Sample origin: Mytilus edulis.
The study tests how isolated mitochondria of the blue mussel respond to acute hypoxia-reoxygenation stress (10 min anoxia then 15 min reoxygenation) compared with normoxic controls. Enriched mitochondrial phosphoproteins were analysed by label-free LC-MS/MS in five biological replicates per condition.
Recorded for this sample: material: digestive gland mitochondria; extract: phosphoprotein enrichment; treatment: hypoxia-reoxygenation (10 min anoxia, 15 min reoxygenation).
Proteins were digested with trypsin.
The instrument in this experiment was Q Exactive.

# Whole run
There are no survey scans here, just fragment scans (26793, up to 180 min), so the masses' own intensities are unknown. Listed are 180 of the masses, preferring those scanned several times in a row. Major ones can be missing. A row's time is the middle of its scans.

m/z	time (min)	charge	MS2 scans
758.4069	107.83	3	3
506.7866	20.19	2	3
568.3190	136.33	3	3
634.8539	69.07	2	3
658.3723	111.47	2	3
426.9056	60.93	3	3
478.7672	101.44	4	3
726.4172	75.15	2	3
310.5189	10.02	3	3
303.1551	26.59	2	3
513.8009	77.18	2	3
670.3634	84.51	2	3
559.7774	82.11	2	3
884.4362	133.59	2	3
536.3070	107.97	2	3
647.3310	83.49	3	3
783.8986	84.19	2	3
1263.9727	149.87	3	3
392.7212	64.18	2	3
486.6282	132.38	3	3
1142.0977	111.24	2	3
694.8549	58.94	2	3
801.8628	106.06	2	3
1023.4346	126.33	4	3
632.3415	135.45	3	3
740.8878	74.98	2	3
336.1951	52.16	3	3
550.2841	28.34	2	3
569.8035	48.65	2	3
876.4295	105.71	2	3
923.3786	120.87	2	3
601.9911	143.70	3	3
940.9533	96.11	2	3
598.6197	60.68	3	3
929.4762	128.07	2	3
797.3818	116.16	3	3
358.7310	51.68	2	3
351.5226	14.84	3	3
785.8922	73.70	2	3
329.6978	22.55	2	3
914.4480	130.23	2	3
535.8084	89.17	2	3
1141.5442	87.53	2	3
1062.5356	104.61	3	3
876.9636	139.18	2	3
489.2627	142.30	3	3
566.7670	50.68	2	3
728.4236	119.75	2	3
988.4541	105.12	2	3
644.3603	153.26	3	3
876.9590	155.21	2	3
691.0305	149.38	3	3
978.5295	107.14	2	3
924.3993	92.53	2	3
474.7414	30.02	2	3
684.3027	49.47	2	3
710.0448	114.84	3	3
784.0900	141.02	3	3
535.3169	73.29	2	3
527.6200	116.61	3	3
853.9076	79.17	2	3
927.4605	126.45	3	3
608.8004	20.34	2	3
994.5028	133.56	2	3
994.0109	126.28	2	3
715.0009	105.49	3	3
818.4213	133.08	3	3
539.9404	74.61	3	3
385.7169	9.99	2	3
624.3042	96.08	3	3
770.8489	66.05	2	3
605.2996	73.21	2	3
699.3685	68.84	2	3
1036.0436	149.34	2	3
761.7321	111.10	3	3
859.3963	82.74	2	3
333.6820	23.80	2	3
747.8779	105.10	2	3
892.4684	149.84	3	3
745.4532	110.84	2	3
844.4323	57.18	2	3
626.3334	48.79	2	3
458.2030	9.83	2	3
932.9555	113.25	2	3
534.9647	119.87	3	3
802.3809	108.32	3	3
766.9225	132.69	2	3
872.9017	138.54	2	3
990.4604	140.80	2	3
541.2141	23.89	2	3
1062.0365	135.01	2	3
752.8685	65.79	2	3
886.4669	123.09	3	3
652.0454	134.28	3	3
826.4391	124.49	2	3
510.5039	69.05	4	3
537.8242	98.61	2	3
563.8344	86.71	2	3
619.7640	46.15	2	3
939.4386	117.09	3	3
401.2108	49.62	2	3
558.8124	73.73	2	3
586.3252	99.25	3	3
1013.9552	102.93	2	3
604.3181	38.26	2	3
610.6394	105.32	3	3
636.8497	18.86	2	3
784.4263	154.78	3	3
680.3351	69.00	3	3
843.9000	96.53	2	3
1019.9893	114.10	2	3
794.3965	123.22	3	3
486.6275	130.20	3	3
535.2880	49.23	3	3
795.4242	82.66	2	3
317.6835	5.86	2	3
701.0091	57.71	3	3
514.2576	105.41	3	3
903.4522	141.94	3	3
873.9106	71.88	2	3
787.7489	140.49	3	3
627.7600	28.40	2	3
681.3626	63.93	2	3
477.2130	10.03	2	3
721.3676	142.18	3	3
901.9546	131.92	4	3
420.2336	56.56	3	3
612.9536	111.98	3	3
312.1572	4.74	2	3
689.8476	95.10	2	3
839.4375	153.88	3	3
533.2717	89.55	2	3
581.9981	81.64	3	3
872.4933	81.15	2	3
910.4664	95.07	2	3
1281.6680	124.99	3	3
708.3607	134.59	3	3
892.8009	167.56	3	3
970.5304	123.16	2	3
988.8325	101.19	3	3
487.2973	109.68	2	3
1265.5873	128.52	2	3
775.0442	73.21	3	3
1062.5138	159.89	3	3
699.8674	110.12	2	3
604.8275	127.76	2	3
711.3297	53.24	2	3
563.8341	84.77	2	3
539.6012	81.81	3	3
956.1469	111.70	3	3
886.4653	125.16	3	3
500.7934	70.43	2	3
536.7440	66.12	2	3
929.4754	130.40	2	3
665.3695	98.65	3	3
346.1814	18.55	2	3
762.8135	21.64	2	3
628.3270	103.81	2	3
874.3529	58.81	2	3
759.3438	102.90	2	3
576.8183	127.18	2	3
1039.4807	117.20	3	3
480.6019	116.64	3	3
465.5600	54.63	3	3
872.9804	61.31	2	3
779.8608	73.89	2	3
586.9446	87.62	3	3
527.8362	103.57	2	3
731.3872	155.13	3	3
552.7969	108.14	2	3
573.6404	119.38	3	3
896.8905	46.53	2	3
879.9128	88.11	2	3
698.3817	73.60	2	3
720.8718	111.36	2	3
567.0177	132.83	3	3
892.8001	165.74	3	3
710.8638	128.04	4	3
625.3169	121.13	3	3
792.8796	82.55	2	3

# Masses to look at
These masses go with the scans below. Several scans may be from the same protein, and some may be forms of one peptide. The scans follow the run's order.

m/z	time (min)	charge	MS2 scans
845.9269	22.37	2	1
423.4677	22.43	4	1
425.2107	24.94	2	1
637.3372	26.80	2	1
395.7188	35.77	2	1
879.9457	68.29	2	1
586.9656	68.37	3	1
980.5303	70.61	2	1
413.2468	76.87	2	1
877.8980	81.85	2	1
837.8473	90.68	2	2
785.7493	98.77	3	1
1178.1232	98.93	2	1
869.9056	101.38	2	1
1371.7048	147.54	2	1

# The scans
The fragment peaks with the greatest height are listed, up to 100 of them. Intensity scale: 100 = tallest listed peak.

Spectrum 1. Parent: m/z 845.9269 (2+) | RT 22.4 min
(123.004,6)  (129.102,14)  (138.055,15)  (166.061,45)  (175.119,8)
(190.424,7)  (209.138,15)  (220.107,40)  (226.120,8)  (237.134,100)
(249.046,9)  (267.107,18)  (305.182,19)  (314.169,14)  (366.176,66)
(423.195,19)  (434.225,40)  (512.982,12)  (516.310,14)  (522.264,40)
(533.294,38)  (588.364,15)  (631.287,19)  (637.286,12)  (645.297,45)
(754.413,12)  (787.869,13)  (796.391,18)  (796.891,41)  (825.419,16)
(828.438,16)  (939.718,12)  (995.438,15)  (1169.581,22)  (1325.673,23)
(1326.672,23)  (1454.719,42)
Top candidate: VHEGVNETATHNALAK [99%]
Protein: Clathrin heavy chain (MEDL_5852, A0A8S3Q3R5)
Peak identities: 129.102 [y1-H2O]; 209.138 [a2]; 237.134 [b2]; 267.107 [internal HE]; 366.176 [b3]; 423.195 [b4]; 516.310 [y5]; 522.264 [b5]; 645.297 [b12^2+]; 754.413 [y7]; 787.869 [y15-NH3^2+]; 796.391 [y15^2+]; 1169.581 [y11]; 1325.673 [y13]; 1326.672 [y13 iso1]; 1454.719 [y14]

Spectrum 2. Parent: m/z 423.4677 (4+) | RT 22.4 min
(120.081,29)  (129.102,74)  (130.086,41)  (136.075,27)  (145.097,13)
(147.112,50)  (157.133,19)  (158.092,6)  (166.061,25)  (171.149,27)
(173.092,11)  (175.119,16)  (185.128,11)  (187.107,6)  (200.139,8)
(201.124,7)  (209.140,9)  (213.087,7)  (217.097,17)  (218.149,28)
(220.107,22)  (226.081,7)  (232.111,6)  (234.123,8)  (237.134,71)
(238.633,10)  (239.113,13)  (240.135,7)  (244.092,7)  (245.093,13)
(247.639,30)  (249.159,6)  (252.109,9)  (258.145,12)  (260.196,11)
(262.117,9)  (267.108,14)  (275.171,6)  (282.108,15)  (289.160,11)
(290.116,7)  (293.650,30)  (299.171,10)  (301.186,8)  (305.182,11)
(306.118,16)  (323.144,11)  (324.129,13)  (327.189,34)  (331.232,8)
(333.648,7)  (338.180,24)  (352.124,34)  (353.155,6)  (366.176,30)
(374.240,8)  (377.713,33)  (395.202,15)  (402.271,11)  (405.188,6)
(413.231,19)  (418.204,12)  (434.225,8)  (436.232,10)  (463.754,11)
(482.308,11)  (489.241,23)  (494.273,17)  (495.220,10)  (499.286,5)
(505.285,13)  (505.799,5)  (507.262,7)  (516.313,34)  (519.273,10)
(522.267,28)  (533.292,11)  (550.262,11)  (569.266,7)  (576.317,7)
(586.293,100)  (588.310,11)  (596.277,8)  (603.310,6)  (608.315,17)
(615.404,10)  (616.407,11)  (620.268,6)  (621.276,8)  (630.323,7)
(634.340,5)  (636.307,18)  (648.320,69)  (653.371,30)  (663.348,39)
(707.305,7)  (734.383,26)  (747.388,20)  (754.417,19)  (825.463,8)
Same neutral mass as scan 1, at another charge and at about the same time. Shared peaks include that scan's b2, b3, b5, y5 and y7.
Top candidate: VHEGVNETATHNALAK [99%]
Protein: Clathrin heavy chain (MEDL_5852, A0A8S3Q3R5)
Peak identities: 129.102 [y1-H2O]; 130.086 [y1-NH3]; 147.112 [y1]; 200.139 [y2-H2O]; 201.124 [y2-NH3]; 209.140 [a2]; 218.149 [y2]; 237.134 [b2]; 299.171 [internal NAL]; 306.118 [internal HEG-H2O]; 323.144 [internal HNA]; 324.129 [internal HEG]; 327.189 [y6^2+]; 331.232 [y3]; 338.180 [a3]; 353.155 [internal THN]; 366.176 [b3]; 377.713 [y7^2+]; 402.271 [y4]; 405.188 [b4-H2O]; 413.231 [y8^2+]; 436.232 [internal HNAL]; 463.754 [y9^2+]; 494.273 [a5]; 499.286 [y5-NH3]; 516.313 [y5]; 519.273 [y10-H2O^2+]; 522.267 [b5]; 608.315 [a6]; 636.307 [b6]; 653.371 [y6]; 663.348 [y13^2+]; 754.417 [y7]; 825.463 [y8]

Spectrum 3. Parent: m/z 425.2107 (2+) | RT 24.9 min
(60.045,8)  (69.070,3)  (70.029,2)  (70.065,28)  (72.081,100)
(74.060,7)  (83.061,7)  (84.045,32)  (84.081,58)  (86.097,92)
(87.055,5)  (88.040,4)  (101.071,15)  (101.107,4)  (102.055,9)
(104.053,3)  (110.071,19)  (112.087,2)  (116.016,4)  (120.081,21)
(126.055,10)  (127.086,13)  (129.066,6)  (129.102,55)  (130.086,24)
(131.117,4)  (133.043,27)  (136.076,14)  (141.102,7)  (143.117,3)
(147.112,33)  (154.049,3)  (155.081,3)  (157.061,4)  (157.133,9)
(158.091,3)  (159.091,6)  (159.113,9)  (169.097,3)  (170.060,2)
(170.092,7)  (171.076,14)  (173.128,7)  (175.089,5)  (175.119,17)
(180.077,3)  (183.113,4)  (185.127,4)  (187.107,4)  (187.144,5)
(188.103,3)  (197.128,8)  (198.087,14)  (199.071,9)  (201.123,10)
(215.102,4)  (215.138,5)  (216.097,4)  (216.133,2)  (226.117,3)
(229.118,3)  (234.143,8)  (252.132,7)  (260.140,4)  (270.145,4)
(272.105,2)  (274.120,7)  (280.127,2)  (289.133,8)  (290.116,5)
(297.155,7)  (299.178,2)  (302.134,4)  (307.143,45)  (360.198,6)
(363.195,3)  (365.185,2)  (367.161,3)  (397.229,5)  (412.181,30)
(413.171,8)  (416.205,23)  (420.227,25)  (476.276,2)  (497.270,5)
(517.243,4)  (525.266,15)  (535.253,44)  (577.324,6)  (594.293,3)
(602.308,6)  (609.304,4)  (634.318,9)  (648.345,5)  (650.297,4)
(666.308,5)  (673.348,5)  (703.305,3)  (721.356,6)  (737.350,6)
Top candidate: QSVDLC(+57.02)K [99%]
Protein: Clathrin heavy chain (MEDL_5852, A0A8S3Q3R5)
Peak identities: 60.045 [imm(S)]; 72.081 [imm(V)]; 84.045 [imm(Q-NH3)]; 84.081 [imm(K-NH3)]; 86.097 [imm(L/I)]; 88.040 [imm(D)]; 101.071 [a1]; 101.107 [imm(K)]; 129.102 [y1-H2O]; 130.086 [y1-NH3]; 133.043 [imm(C(cam))]; 147.112 [y1]; 159.113 [internal SV-CO]; 169.097 [internal SV-H2O]; 187.107 [internal SV]; 188.103 [a2]; 198.087 [b2-H2O]; 199.071 [b2-NH3]; 201.123 [internal DL-CO]; 215.102 [internal VD]; 216.097 [b2]; 229.118 [internal DL]; 274.120 [internal LC(+57.02)]; 289.133 [y2-H2O]; 290.116 [y2-NH3]; 297.155 [b3-H2O]; 302.134 [internal SVD]; 307.143 [y2]; 412.181 [b4-H2O]; 416.205 [p-H2O^2+]; 420.227 [y3]; 517.243 [y4-H2O]; 525.266 [b5-H2O]; 535.253 [y4]; 634.318 [y5]; 703.305 [b6]; 721.356 [y6]

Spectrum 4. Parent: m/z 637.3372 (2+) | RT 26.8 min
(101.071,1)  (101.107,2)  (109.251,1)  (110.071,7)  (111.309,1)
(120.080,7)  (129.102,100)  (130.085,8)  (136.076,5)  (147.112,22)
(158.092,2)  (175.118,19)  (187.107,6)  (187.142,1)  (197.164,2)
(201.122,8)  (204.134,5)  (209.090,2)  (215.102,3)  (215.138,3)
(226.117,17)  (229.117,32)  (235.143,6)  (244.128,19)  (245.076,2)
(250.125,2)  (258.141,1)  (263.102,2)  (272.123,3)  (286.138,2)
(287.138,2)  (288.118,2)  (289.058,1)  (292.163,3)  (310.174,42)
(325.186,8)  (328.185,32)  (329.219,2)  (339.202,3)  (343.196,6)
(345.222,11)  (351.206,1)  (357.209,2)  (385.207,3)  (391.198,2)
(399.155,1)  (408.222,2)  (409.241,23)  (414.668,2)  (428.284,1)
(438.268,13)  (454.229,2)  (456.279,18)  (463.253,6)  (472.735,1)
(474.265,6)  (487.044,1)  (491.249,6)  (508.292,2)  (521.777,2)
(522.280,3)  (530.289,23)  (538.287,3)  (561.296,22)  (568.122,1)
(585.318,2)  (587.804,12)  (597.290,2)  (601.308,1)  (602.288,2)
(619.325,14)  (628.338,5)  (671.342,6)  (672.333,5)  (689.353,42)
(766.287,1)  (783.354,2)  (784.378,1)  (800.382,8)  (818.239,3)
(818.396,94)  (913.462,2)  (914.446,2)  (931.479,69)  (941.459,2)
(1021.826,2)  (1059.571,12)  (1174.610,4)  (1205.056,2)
Top candidate: VDKLEQSEAVR [90%]
Protein: Clathrin heavy chain (MEDL_5852, A0A8S3Q3R5)
Peak identities: 101.071 [imm(Q)]; 101.107 [imm(K)]; 158.092 [y1-NH3]; 175.118 [y1]; 187.107 [a2]; 215.102 [b2]; 244.128 [internal DK]; 288.118 [internal SEA]; 325.186 [b3-H2O]; 343.196 [b3]; 345.222 [y3]; 357.209 [internal DKL]; 428.284 [a4]; 438.268 [b4-H2O]; 456.279 [b4]; 474.265 [y4]; 521.777 [y9-NH3^2+]; 522.280 [y9-NH3^2+ iso1]; 530.289 [y9^2+]; 561.296 [y5]; 585.318 [b5]; 587.804 [y10^2+]; 628.338 [p-H2O^2+]; 671.342 [y6-H2O]; 672.333 [y6-NH3]; 689.353 [y6]; 800.382 [y7-H2O]; 818.396 [y7]; 913.462 [y8-H2O]; 914.446 [y8-NH3]; 931.479 [y8]; 1059.571 [y9]; 1174.610 [y10]

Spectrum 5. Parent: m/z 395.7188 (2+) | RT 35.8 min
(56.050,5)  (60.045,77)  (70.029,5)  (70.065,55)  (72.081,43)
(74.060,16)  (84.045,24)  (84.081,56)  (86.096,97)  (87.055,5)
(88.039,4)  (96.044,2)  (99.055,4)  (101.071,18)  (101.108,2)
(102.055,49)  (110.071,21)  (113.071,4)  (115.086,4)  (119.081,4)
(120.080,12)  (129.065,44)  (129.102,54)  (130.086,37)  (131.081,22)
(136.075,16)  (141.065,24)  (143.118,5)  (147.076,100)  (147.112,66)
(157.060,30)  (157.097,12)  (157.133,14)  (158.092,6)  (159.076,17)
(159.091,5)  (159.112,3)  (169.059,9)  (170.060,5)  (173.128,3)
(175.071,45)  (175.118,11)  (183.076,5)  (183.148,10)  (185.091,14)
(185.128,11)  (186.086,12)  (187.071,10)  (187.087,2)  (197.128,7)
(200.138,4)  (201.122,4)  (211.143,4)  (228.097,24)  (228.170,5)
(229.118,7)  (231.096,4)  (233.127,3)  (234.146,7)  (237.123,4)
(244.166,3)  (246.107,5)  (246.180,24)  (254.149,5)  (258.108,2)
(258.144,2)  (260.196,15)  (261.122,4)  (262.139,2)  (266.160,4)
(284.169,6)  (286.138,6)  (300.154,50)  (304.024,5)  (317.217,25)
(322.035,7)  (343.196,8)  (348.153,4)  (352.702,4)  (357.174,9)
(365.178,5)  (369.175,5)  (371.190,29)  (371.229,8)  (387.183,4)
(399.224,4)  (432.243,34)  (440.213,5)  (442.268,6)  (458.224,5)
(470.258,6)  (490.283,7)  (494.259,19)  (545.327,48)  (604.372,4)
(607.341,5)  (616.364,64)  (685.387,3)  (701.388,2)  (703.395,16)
Top candidate: SSALDAVK [99%]
Protein: Band 7 domain-containing protein (MEDL_66011, A0A8S3VLI8)
Peak identities: 60.045 [a1]; 72.081 [imm(V)]; 84.081 [imm(K-NH3)]; 86.096 [imm(L/I)]; 88.039 [imm(D)]; 101.108 [imm(K)]; 129.102 [y1-H2O]; 130.086 [y1-NH3]; 131.081 [internal SA-CO]; 141.065 [internal SA-H2O]; 147.076 [a2]; 147.112 [y1]; 157.060 [b2-H2O]; 157.133 [internal AL-CO]; 159.076 [internal SA]; 175.071 [b2]; 185.128 [internal AL]; 187.071 [internal DA]; 201.122 [internal LD-CO]; 228.097 [b3-H2O]; 228.170 [y2-H2O]; 229.118 [internal LD]; 246.107 [b3]; 246.180 [y2]; 286.138 [internal DAV]; 300.154 [internal ALD]; 317.217 [y3]; 343.196 [y7-H2O^2+]; 371.190 [internal ALDA]; 387.183 [internal SALD]; 399.224 [internal LDAV]; 432.243 [y4]; 545.327 [y5]; 616.364 [y6]; 685.387 [y7-H2O]; 703.395 [y7]

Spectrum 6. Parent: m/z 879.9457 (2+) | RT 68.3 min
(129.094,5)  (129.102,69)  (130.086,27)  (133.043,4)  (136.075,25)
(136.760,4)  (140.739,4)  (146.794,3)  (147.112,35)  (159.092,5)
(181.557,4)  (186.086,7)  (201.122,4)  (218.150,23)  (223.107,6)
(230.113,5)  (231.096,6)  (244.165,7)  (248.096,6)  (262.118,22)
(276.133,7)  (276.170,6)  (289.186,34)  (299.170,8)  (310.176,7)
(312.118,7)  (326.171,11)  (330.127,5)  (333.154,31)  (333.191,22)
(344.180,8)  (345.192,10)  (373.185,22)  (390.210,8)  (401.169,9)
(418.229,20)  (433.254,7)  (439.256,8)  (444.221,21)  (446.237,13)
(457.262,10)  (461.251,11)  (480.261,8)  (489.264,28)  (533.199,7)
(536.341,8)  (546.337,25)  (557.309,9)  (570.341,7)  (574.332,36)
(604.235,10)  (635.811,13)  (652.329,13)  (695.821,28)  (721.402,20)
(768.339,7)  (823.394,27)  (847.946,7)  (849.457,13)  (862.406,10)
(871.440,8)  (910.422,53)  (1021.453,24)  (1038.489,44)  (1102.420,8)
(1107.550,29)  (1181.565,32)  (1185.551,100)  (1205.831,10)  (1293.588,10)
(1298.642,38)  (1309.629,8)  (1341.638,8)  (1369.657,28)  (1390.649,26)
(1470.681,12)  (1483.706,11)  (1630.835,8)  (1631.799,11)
Top candidate: KFNALFQSGNYAEAAK [99%]
Protein: Clathrin heavy chain (MEDL_5852, A0A8S3Q3R5)
Peak identities: 129.102 [y1-H2O]; 130.086 [y1-NH3]; 136.075 [imm(Y)]; 147.112 [y1]; 186.086 [internal NA]; 201.122 [y2-NH3]; 218.150 [y2]; 262.118 [internal FN]; 276.133 [internal FQ]; 276.170 [b2]; 289.186 [y3]; 299.170 [internal NAL]; 333.154 [internal FNA]; 373.185 [b3-NH3]; 390.210 [b3]; 418.229 [y4]; 433.254 [a4]; 444.221 [b4-NH3]; 446.237 [internal FNAL]; 461.251 [b4]; 489.264 [y5]; 546.337 [a5]; 557.309 [b5-NH3]; 574.332 [b5]; 635.811 [b11^2+]; 652.329 [y6]; 721.402 [b6]; 823.394 [y8]; 849.457 [b7]; 871.440 [p-NH3^2+]; 910.422 [y9]; 1021.453 [y10-NH3]; 1038.489 [y10]; 1107.550 [b10]; 1185.551 [y11]; 1298.642 [y12]; 1341.638 [b12]; 1369.657 [y13]; 1470.681 [b13]; 1483.706 [y14]

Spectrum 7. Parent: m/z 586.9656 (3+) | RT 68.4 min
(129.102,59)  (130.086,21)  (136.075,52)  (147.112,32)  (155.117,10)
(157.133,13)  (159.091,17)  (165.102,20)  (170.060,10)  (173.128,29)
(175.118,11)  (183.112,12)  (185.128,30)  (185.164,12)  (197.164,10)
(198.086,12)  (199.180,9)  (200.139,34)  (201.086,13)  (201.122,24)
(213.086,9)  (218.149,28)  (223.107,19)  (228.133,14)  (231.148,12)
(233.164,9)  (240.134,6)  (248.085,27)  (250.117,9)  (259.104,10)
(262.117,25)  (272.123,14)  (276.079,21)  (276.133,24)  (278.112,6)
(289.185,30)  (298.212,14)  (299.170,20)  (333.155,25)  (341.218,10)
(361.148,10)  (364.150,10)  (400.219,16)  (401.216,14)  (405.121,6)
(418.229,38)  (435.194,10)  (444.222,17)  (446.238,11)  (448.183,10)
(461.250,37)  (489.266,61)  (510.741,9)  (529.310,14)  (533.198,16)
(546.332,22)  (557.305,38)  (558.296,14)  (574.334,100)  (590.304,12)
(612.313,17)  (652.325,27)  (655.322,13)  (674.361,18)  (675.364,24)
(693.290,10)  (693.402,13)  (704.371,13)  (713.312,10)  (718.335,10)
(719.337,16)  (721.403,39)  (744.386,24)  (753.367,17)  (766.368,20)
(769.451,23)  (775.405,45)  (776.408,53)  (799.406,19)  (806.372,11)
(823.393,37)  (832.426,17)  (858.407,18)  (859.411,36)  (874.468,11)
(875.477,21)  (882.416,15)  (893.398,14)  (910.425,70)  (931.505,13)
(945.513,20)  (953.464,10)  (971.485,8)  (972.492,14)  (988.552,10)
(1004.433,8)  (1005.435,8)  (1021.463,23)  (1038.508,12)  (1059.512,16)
Same neutral mass as scan 6, in a different charge state and at about the same time. The peaks in common include that scan's y1, y2, y3, y4, y5, y6, y8 and y9.
Top candidate: KFNALFQSGNYAEAAK [99%]
Protein: Clathrin heavy chain (MEDL_5852, A0A8S3Q3R5)
Peak identities: 129.102 [y1-H2O]; 130.086 [y1-NH3]; 136.075 [imm(Y)]; 147.112 [y1]; 200.139 [y2-H2O]; 201.122 [y2-NH3]; 218.149 [y2]; 259.104 [internal SGN]; 272.123 [internal AEA]; 289.185 [y3]; 299.170 [internal NAL]; 333.155 [internal FNA]; 364.150 [internal YAE]; 400.219 [y4-H2O]; 418.229 [y4]; 444.222 [b4-NH3]; 446.238 [internal FNAL]; 461.250 [b4]; 489.266 [y5]; 510.741 [y10-H2O^2+]; 557.305 [b5-NH3]; 574.334 [b5]; 652.325 [y6]; 693.402 [a6]; 704.371 [b6-NH3]; 721.403 [b6]; 766.368 [y7]; 806.372 [y8-NH3]; 823.393 [y8]; 893.398 [y9-NH3]; 910.425 [y9]; 1021.463 [y10-NH3]

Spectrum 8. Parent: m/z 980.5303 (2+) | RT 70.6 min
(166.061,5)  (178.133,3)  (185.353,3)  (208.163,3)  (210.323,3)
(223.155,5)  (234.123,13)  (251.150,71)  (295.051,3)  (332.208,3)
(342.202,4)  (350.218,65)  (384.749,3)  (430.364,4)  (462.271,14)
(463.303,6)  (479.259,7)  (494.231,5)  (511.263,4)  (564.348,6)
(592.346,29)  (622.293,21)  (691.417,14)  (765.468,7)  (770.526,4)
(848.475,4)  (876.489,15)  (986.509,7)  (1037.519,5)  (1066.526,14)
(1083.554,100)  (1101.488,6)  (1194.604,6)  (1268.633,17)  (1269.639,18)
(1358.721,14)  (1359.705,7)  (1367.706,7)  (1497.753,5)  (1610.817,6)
Top candidate: LHVIEVGQPPQGNQPFAK as its M+1 isotope [90%]
Protein: Clathrin heavy chain (MEDL_5852, A0A8S3Q3R5)
Peak identities: 223.155 [a2]; 251.150 [b2]; 332.208 [b3-H2O]; 342.202 [internal VIE]; 350.218 [b3]; 462.271 [y4]; 463.303 [b4]; 479.259 [internal HVIE]; 494.231 [internal PPQGN]; 564.348 [a5]; 592.346 [b5]; 622.293 [internal PPQGNQ]; 691.417 [b6]; 876.489 [b8]; 986.509 [y9]; 1066.526 [y10-NH3]; 1083.554 [y10]; 1194.604 [y11-NH3]; 1268.633 [y12]; 1269.639 [y12 iso1]; 1367.706 [y13]

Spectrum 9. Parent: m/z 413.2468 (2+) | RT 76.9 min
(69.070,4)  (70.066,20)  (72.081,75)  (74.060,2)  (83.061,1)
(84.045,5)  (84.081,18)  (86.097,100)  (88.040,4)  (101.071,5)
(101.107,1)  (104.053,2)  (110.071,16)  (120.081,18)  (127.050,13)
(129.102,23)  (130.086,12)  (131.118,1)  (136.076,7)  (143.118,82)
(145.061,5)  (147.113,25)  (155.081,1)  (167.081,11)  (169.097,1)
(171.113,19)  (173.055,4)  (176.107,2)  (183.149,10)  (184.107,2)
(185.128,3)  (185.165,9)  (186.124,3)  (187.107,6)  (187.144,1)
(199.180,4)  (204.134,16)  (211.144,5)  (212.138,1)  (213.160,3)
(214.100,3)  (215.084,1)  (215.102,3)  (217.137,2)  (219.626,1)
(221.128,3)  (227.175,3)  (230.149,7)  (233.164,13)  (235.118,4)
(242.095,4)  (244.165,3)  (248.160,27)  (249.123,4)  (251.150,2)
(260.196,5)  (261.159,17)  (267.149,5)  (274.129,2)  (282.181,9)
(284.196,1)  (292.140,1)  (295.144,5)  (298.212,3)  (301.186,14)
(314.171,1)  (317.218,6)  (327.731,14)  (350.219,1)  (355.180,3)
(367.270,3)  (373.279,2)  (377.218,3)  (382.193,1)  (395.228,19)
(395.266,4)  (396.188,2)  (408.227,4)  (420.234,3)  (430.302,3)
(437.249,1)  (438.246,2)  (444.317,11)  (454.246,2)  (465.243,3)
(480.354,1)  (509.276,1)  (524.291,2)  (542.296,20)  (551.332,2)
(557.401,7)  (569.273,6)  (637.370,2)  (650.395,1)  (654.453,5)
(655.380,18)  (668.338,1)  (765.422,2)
Top candidate: AVIFFTK [98%]
Protein: Clathrin heavy chain (MEDL_5852, A0A8S3Q3R5)
Peak identities: 72.081 [imm(V)]; 74.060 [imm(T)]; 84.081 [imm(K-NH3)]; 86.097 [imm(L/I)]; 101.107 [imm(K)]; 120.081 [imm(F)]; 129.102 [y1-H2O]; 130.086 [y1-NH3]; 143.118 [a2]; 147.113 [y1]; 171.113 [b2]; 185.165 [internal VI-CO]; 213.160 [internal VI]; 221.128 [internal FT-CO]; 230.149 [y2-H2O]; 233.164 [internal IF-CO]; 248.160 [y2]; 249.123 [internal FT]; 261.159 [internal IF]; 267.149 [internal FF-CO]; 284.196 [b3]; 295.144 [internal FF]; 377.218 [y3-H2O]; 395.228 [y3]; 408.227 [internal IFF]; 509.276 [internal IFFT]; 524.291 [y4-H2O]; 542.296 [y4]; 637.370 [y5-H2O]; 655.380 [y5]

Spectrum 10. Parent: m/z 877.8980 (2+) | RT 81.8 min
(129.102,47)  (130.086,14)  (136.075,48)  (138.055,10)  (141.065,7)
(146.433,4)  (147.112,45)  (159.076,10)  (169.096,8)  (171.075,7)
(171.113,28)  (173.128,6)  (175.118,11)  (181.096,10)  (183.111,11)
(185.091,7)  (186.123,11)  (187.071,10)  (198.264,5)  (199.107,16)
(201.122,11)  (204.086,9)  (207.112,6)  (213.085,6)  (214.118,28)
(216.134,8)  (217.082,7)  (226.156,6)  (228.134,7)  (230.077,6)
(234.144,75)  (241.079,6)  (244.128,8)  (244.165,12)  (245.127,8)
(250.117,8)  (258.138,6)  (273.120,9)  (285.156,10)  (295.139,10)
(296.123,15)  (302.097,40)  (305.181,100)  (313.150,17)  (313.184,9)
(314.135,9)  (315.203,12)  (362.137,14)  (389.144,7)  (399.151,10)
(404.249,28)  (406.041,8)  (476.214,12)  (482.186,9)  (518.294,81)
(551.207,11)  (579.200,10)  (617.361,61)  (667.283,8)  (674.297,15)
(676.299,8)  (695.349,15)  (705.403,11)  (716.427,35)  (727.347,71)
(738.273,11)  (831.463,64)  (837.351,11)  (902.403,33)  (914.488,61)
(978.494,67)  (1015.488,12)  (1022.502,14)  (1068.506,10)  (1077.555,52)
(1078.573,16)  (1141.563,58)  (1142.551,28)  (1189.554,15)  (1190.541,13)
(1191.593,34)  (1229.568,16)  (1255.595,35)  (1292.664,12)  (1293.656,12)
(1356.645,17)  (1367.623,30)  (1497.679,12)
Top candidate: ADDPTNYM(+15.99)DVVNVASK [99%]
Protein: Clathrin heavy chain (MEDL_5852, A0A8S3Q3R5)
Peak identities: 129.102 [y1-H2O]; 130.086 [y1-NH3]; 136.075 [imm(Y)]; 147.112 [y1]; 159.076 [a2]; 171.113 [internal VA]; 181.096 [internal PT-H2O]; 185.091 [internal DP-CO]; 186.123 [internal VN-CO]; 187.071 [b2]; 199.107 [internal PT]; 213.085 [internal DP]; 214.118 [internal VN]; 216.134 [y2-H2O]; 234.144 [y2]; 285.156 [internal NVA]; 295.139 [internal PTN-H2O]; 296.123 [internal DPT-H2O]; 302.097 [b3]; 305.181 [y3]; 313.150 [internal PTN]; 313.184 [internal VVN]; 314.135 [internal DPT]; 362.137 [internal M(+15.99)DV]; 399.151 [b4]; 404.249 [y4]; 476.214 [internal PTNY]; 482.186 [b5-H2O]; 518.294 [y5]; 617.361 [y6]; 695.349 [y13-CH4SO^2+]; 716.427 [y7]; 727.347 [y13^2+]; 738.273 [internal PTNYM(+15.99)D]; 831.463 [y8]; 914.488 [y9-CH4SO]; 978.494 [y9]; 1077.555 [y10-CH4SO]; 1141.563 [y10]; 1191.593 [y11-CH4SO]; 1255.595 [y11]; 1356.645 [y12]

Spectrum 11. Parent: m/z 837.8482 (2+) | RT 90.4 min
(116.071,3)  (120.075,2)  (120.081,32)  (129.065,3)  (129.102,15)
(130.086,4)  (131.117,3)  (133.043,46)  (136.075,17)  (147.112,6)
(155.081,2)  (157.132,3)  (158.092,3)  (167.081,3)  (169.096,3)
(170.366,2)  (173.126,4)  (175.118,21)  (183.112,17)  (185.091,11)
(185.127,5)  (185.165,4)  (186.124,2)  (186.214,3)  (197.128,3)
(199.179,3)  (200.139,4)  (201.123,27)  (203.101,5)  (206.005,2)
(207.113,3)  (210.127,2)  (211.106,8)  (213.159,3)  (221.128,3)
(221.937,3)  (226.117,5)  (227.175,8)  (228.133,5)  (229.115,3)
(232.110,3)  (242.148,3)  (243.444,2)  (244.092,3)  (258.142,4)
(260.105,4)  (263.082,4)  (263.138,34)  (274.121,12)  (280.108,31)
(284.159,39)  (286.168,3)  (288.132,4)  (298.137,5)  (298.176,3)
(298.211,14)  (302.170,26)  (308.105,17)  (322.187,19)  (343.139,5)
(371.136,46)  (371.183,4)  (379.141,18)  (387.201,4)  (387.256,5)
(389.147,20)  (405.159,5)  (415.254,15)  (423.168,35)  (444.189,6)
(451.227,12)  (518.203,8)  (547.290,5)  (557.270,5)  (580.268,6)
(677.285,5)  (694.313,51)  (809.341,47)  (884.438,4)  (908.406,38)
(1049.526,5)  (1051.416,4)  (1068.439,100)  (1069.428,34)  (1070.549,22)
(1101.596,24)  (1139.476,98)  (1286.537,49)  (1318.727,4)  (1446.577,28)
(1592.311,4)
Top candidate: EVC(+57.02)FAC(+57.02)VDNEEFR [99%]
Protein: Clathrin heavy chain (MEDL_5852, A0A8S3Q3R5)
Peak identities: 120.081 [imm(F)]; 133.043 [imm(C(cam))]; 158.092 [y1-NH3]; 175.118 [y1]; 201.123 [a2]; 211.106 [b2-H2O]; 229.115 [b2]; 232.110 [internal VC(+57.02)-CO]; 244.092 [internal NE]; 260.105 [internal VC(+57.02)]; 280.108 [internal C(+57.02)F-CO]; 308.105 [internal C(+57.02)F]; 322.187 [y2]; 371.136 [b3-H2O]; 379.141 [internal C(+57.02)FA]; 389.147 [b3]; 451.227 [y3]; 518.203 [b4-H2O]; 580.268 [y4]; 677.285 [y5-NH3]; 694.313 [y5]; 809.341 [y6]; 908.406 [y7]; 1051.416 [y8-NH3]; 1068.439 [y8]; 1139.476 [y9]; 1286.537 [y10]; 1446.577 [y11]

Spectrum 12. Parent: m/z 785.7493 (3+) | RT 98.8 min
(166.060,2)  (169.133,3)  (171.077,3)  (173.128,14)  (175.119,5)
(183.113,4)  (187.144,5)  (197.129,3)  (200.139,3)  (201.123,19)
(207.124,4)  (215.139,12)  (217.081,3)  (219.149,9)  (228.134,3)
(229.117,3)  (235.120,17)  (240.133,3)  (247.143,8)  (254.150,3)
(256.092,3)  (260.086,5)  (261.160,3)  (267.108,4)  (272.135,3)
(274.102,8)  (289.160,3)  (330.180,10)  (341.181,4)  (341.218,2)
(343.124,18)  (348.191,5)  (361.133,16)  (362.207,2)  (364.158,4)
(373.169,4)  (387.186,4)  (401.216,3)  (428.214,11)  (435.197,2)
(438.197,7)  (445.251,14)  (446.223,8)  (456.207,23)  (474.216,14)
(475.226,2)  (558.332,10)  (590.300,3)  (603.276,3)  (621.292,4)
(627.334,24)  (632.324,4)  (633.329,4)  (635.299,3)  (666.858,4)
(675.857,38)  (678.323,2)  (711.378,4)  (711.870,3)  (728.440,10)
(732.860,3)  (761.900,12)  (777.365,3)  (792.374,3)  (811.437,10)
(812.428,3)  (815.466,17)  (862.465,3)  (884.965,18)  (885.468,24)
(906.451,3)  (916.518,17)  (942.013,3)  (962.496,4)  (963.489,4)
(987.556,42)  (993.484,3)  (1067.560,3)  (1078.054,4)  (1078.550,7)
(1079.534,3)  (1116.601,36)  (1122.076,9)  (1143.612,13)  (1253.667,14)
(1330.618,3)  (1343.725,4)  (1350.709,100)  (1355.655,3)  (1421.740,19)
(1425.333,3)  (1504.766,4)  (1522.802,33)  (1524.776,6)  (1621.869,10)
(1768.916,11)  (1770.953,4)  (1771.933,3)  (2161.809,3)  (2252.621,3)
Top candidate: ISGDTIFVTAPHEATSGIIGVNR [99%]
Protein: Clathrin heavy chain (MEDL_5852, A0A8S3Q3R5)
Peak identities: 173.128 [a2]; 175.119 [y1]; 183.113 [b2-H2O]; 187.144 [internal TI-CO]; 197.129 [internal TI-H2O]; 201.123 [b2]; 207.124 [internal PH-CO]; 215.139 [internal TI]; 217.081 [internal DT]; 219.149 [internal FV-CO]; 235.120 [internal PH]; 240.133 [b3-H2O]; 247.143 [internal FV]; 256.092 [internal GDT-H2O]; 260.086 [internal SGD]; 261.160 [internal IF]; 267.108 [internal HE]; 272.135 [y2-NH3]; 274.102 [internal GDT]; 289.160 [y2]; 330.180 [internal FVT-H2O]; 341.218 [internal GIIG]; 348.191 [internal FVT]; 361.133 [internal SGDT]; 362.207 [internal TIF]; 364.158 [internal PHE]; 373.169 [b4]; 387.186 [internal GDTI]; 435.197 [internal APHE]; 445.251 [y4]; 446.223 [a5]; 456.207 [b5-H2O]; 474.216 [b5]; 558.332 [y5]; 627.334 [y12^2+]; 666.858 [y13-H2O^2+]; 675.857 [y13^2+]; 711.378 [y14^2+]; 728.440 [y7]; 761.900 [y15^2+]; 811.437 [y16^2+]; 815.466 [y8]; 884.965 [y17^2+]; 885.468 [y17^2+ iso1]; 916.518 [y9]; 987.556 [y10]; 1078.054 [y21^2+]; 1078.550 [y21^2+ iso1]; 1116.601 [y11]; 1253.667 [y12]; 1350.709 [y13]; 1421.740 [y14]; 1504.766 [y15-H2O]; 1522.802 [y15]; 1621.869 [y16]; 1768.916 [y17]

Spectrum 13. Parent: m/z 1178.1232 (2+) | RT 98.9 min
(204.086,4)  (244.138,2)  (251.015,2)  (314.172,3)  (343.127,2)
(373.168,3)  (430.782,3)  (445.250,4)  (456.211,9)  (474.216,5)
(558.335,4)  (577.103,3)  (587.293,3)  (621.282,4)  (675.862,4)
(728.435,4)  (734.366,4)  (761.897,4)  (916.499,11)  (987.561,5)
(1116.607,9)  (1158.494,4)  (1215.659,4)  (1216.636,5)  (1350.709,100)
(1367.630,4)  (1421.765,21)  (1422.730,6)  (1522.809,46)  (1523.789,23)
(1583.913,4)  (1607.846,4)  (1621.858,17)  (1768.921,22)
The same neutral mass as scan 12, at another charge and at about the same time. Shared peaks include that scan's y11, y13, y13^2+, y14, y15, y15^2+, y16 and y17.
Top candidate: ISGDTIFVTAPHEATSGIIGVNR [99%]
Protein: Clathrin heavy chain (MEDL_5852, A0A8S3Q3R5)
Peak identities: 373.168 [b4]; 445.250 [y4]; 456.211 [b5-H2O]; 474.216 [b5]; 558.335 [y5]; 587.293 [b6]; 675.862 [y13^2+]; 728.435 [y7]; 734.366 [b7]; 761.897 [y15^2+]; 987.561 [y10]; 1116.607 [y11]; 1350.709 [y13]; 1421.765 [y14]; 1522.809 [y15]; 1621.858 [y16]; 1768.921 [y17]

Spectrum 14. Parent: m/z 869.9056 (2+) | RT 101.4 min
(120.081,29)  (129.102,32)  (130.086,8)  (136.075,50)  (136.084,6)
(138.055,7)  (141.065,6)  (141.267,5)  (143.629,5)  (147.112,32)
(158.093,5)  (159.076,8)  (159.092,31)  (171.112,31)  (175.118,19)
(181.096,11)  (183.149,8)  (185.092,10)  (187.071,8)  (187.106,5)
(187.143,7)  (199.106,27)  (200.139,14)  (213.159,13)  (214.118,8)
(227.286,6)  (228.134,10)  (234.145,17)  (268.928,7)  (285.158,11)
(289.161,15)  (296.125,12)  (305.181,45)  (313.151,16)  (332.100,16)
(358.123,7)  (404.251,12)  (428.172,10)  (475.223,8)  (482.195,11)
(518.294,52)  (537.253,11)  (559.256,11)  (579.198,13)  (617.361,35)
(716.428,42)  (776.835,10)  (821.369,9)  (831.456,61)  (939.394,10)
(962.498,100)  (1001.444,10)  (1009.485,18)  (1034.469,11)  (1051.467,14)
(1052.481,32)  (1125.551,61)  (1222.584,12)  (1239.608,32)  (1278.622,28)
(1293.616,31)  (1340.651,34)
Relative to scan 10, this peptide measures about 15.98 Da lighter. Recurring here: scan 10's y1, y2, y3, y4, y5, y6, y7 and y8. Shifted by that mass: that scan's y9 to 962.498, y11 to 1239.608, y12 to 1340.651.
Top candidate: ADDPTNYMDVVNVASK [99%]
Protein: Clathrin heavy chain (MEDL_5852, A0A8S3Q3R5)
Peak identities: 129.102 [y1-H2O]; 130.086 [y1-NH3]; 136.075 [imm(Y)]; 147.112 [y1]; 159.076 [a2]; 171.112 [internal VA]; 181.096 [internal PT-H2O]; 187.071 [b2]; 199.106 [internal PT]; 214.118 [internal VN]; 234.145 [y2]; 285.158 [internal NVA]; 305.181 [y3]; 313.151 [internal PTN]; 404.251 [y4]; 518.294 [y5]; 617.361 [y6]; 716.428 [y7]; 831.456 [y8]; 962.498 [y9]; 1125.551 [y10]; 1222.584 [y11-NH3]; 1239.608 [y11]; 1340.651 [y12]

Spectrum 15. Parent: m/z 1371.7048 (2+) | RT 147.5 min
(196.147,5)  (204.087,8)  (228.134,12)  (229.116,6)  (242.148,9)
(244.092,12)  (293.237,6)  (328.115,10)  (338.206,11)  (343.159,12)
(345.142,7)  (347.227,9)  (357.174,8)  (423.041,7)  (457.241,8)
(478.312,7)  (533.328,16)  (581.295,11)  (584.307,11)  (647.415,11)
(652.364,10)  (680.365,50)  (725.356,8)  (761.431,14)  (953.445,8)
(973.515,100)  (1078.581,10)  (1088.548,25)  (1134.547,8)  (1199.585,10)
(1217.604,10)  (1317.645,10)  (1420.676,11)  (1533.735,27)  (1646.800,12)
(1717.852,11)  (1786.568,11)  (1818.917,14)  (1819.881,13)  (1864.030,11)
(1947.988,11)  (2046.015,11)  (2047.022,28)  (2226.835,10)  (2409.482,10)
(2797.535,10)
Top candidate: QLIDQVVQTALSETQDPDDISVTVK [99%]
Protein: Clathrin heavy chain (MEDL_5852, A0A8S3Q3R5)
Peak identities: 228.134 [internal QV]; 229.116 [internal ID]; 242.148 [b2]; 244.092 [internal DQ]; 338.206 [b3-NH3]; 343.159 [internal DQV]; 347.227 [y3]; 357.174 [internal IDQ]; 533.328 [y5]; 581.295 [b5-NH3]; 680.365 [b6-NH3]; 761.431 [y7]; 973.515 [y9]; 1078.581 [b10-H2O]; 1088.548 [y10]; 1199.585 [y11-NH3]; 1317.645 [y12]; 1533.735 [y14]; 1646.800 [y15]; 1717.852 [y16]; 1818.917 [y17]; 2046.015 [y19]

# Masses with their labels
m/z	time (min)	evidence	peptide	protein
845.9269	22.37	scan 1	VHEGVNETATHNALAK	Clathrin heavy chain (A0A8S3Q3R5)
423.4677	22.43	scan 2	VHEGVNETATHNALAK	Clathrin heavy chain (A0A8S3Q3R5)
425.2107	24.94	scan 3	QSVDLC(+57.02)K	Clathrin heavy chain (A0A8S3Q3R5)
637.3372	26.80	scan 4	VDKLEQSEAVR	Clathrin heavy chain (A0A8S3Q3R5)
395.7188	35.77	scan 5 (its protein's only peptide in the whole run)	SSALDAVK	Band 7 domain-containing protein (A0A8S3VLI8) (rests on one peptide)
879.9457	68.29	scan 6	KFNALFQSGNYAEAAK	Clathrin heavy chain (A0A8S3Q3R5)
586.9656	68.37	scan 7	KFNALFQSGNYAEAAK	Clathrin heavy chain (A0A8S3Q3R5)
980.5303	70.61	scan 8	LHVIEVGQPPQGNQPFAK as its M+1 isotope	Clathrin heavy chain (A0A8S3Q3R5)
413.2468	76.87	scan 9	AVIFFTK	Clathrin heavy chain (A0A8S3Q3R5)
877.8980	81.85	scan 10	ADDPTNYM(+15.99)DVVNVASK	Clathrin heavy chain (A0A8S3Q3R5)
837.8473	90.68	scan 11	EVC(+57.02)FAC(+57.02)VDNEEFR	Clathrin heavy chain (A0A8S3Q3R5)
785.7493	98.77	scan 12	ISGDTIFVTAPHEATSGIIGVNR	Clathrin heavy chain (A0A8S3Q3R5)
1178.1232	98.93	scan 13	ISGDTIFVTAPHEATSGIIGVNR	Clathrin heavy chain (A0A8S3Q3R5)
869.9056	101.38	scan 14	ADDPTNYMDVVNVASK	Clathrin heavy chain (A0A8S3Q3R5)
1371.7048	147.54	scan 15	QLIDQVVQTALSETQDPDDISVTVK	Clathrin heavy chain (A0A8S3Q3R5)

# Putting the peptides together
- Scans 1, 2, 3, 4, 6, 7, 8, 9, 10, 11, 12, 13, 14 and 15: 10 peptides of Clathrin heavy chain (MEDL_5852, A0A8S3Q3R5). These scans cover residues 234-251, 304-326, 373-388, 872-887, 975-999, 1162-1177, 1286-1298, 1466-1472, 1554-1560 and 1641-1651 of its 1706 residues.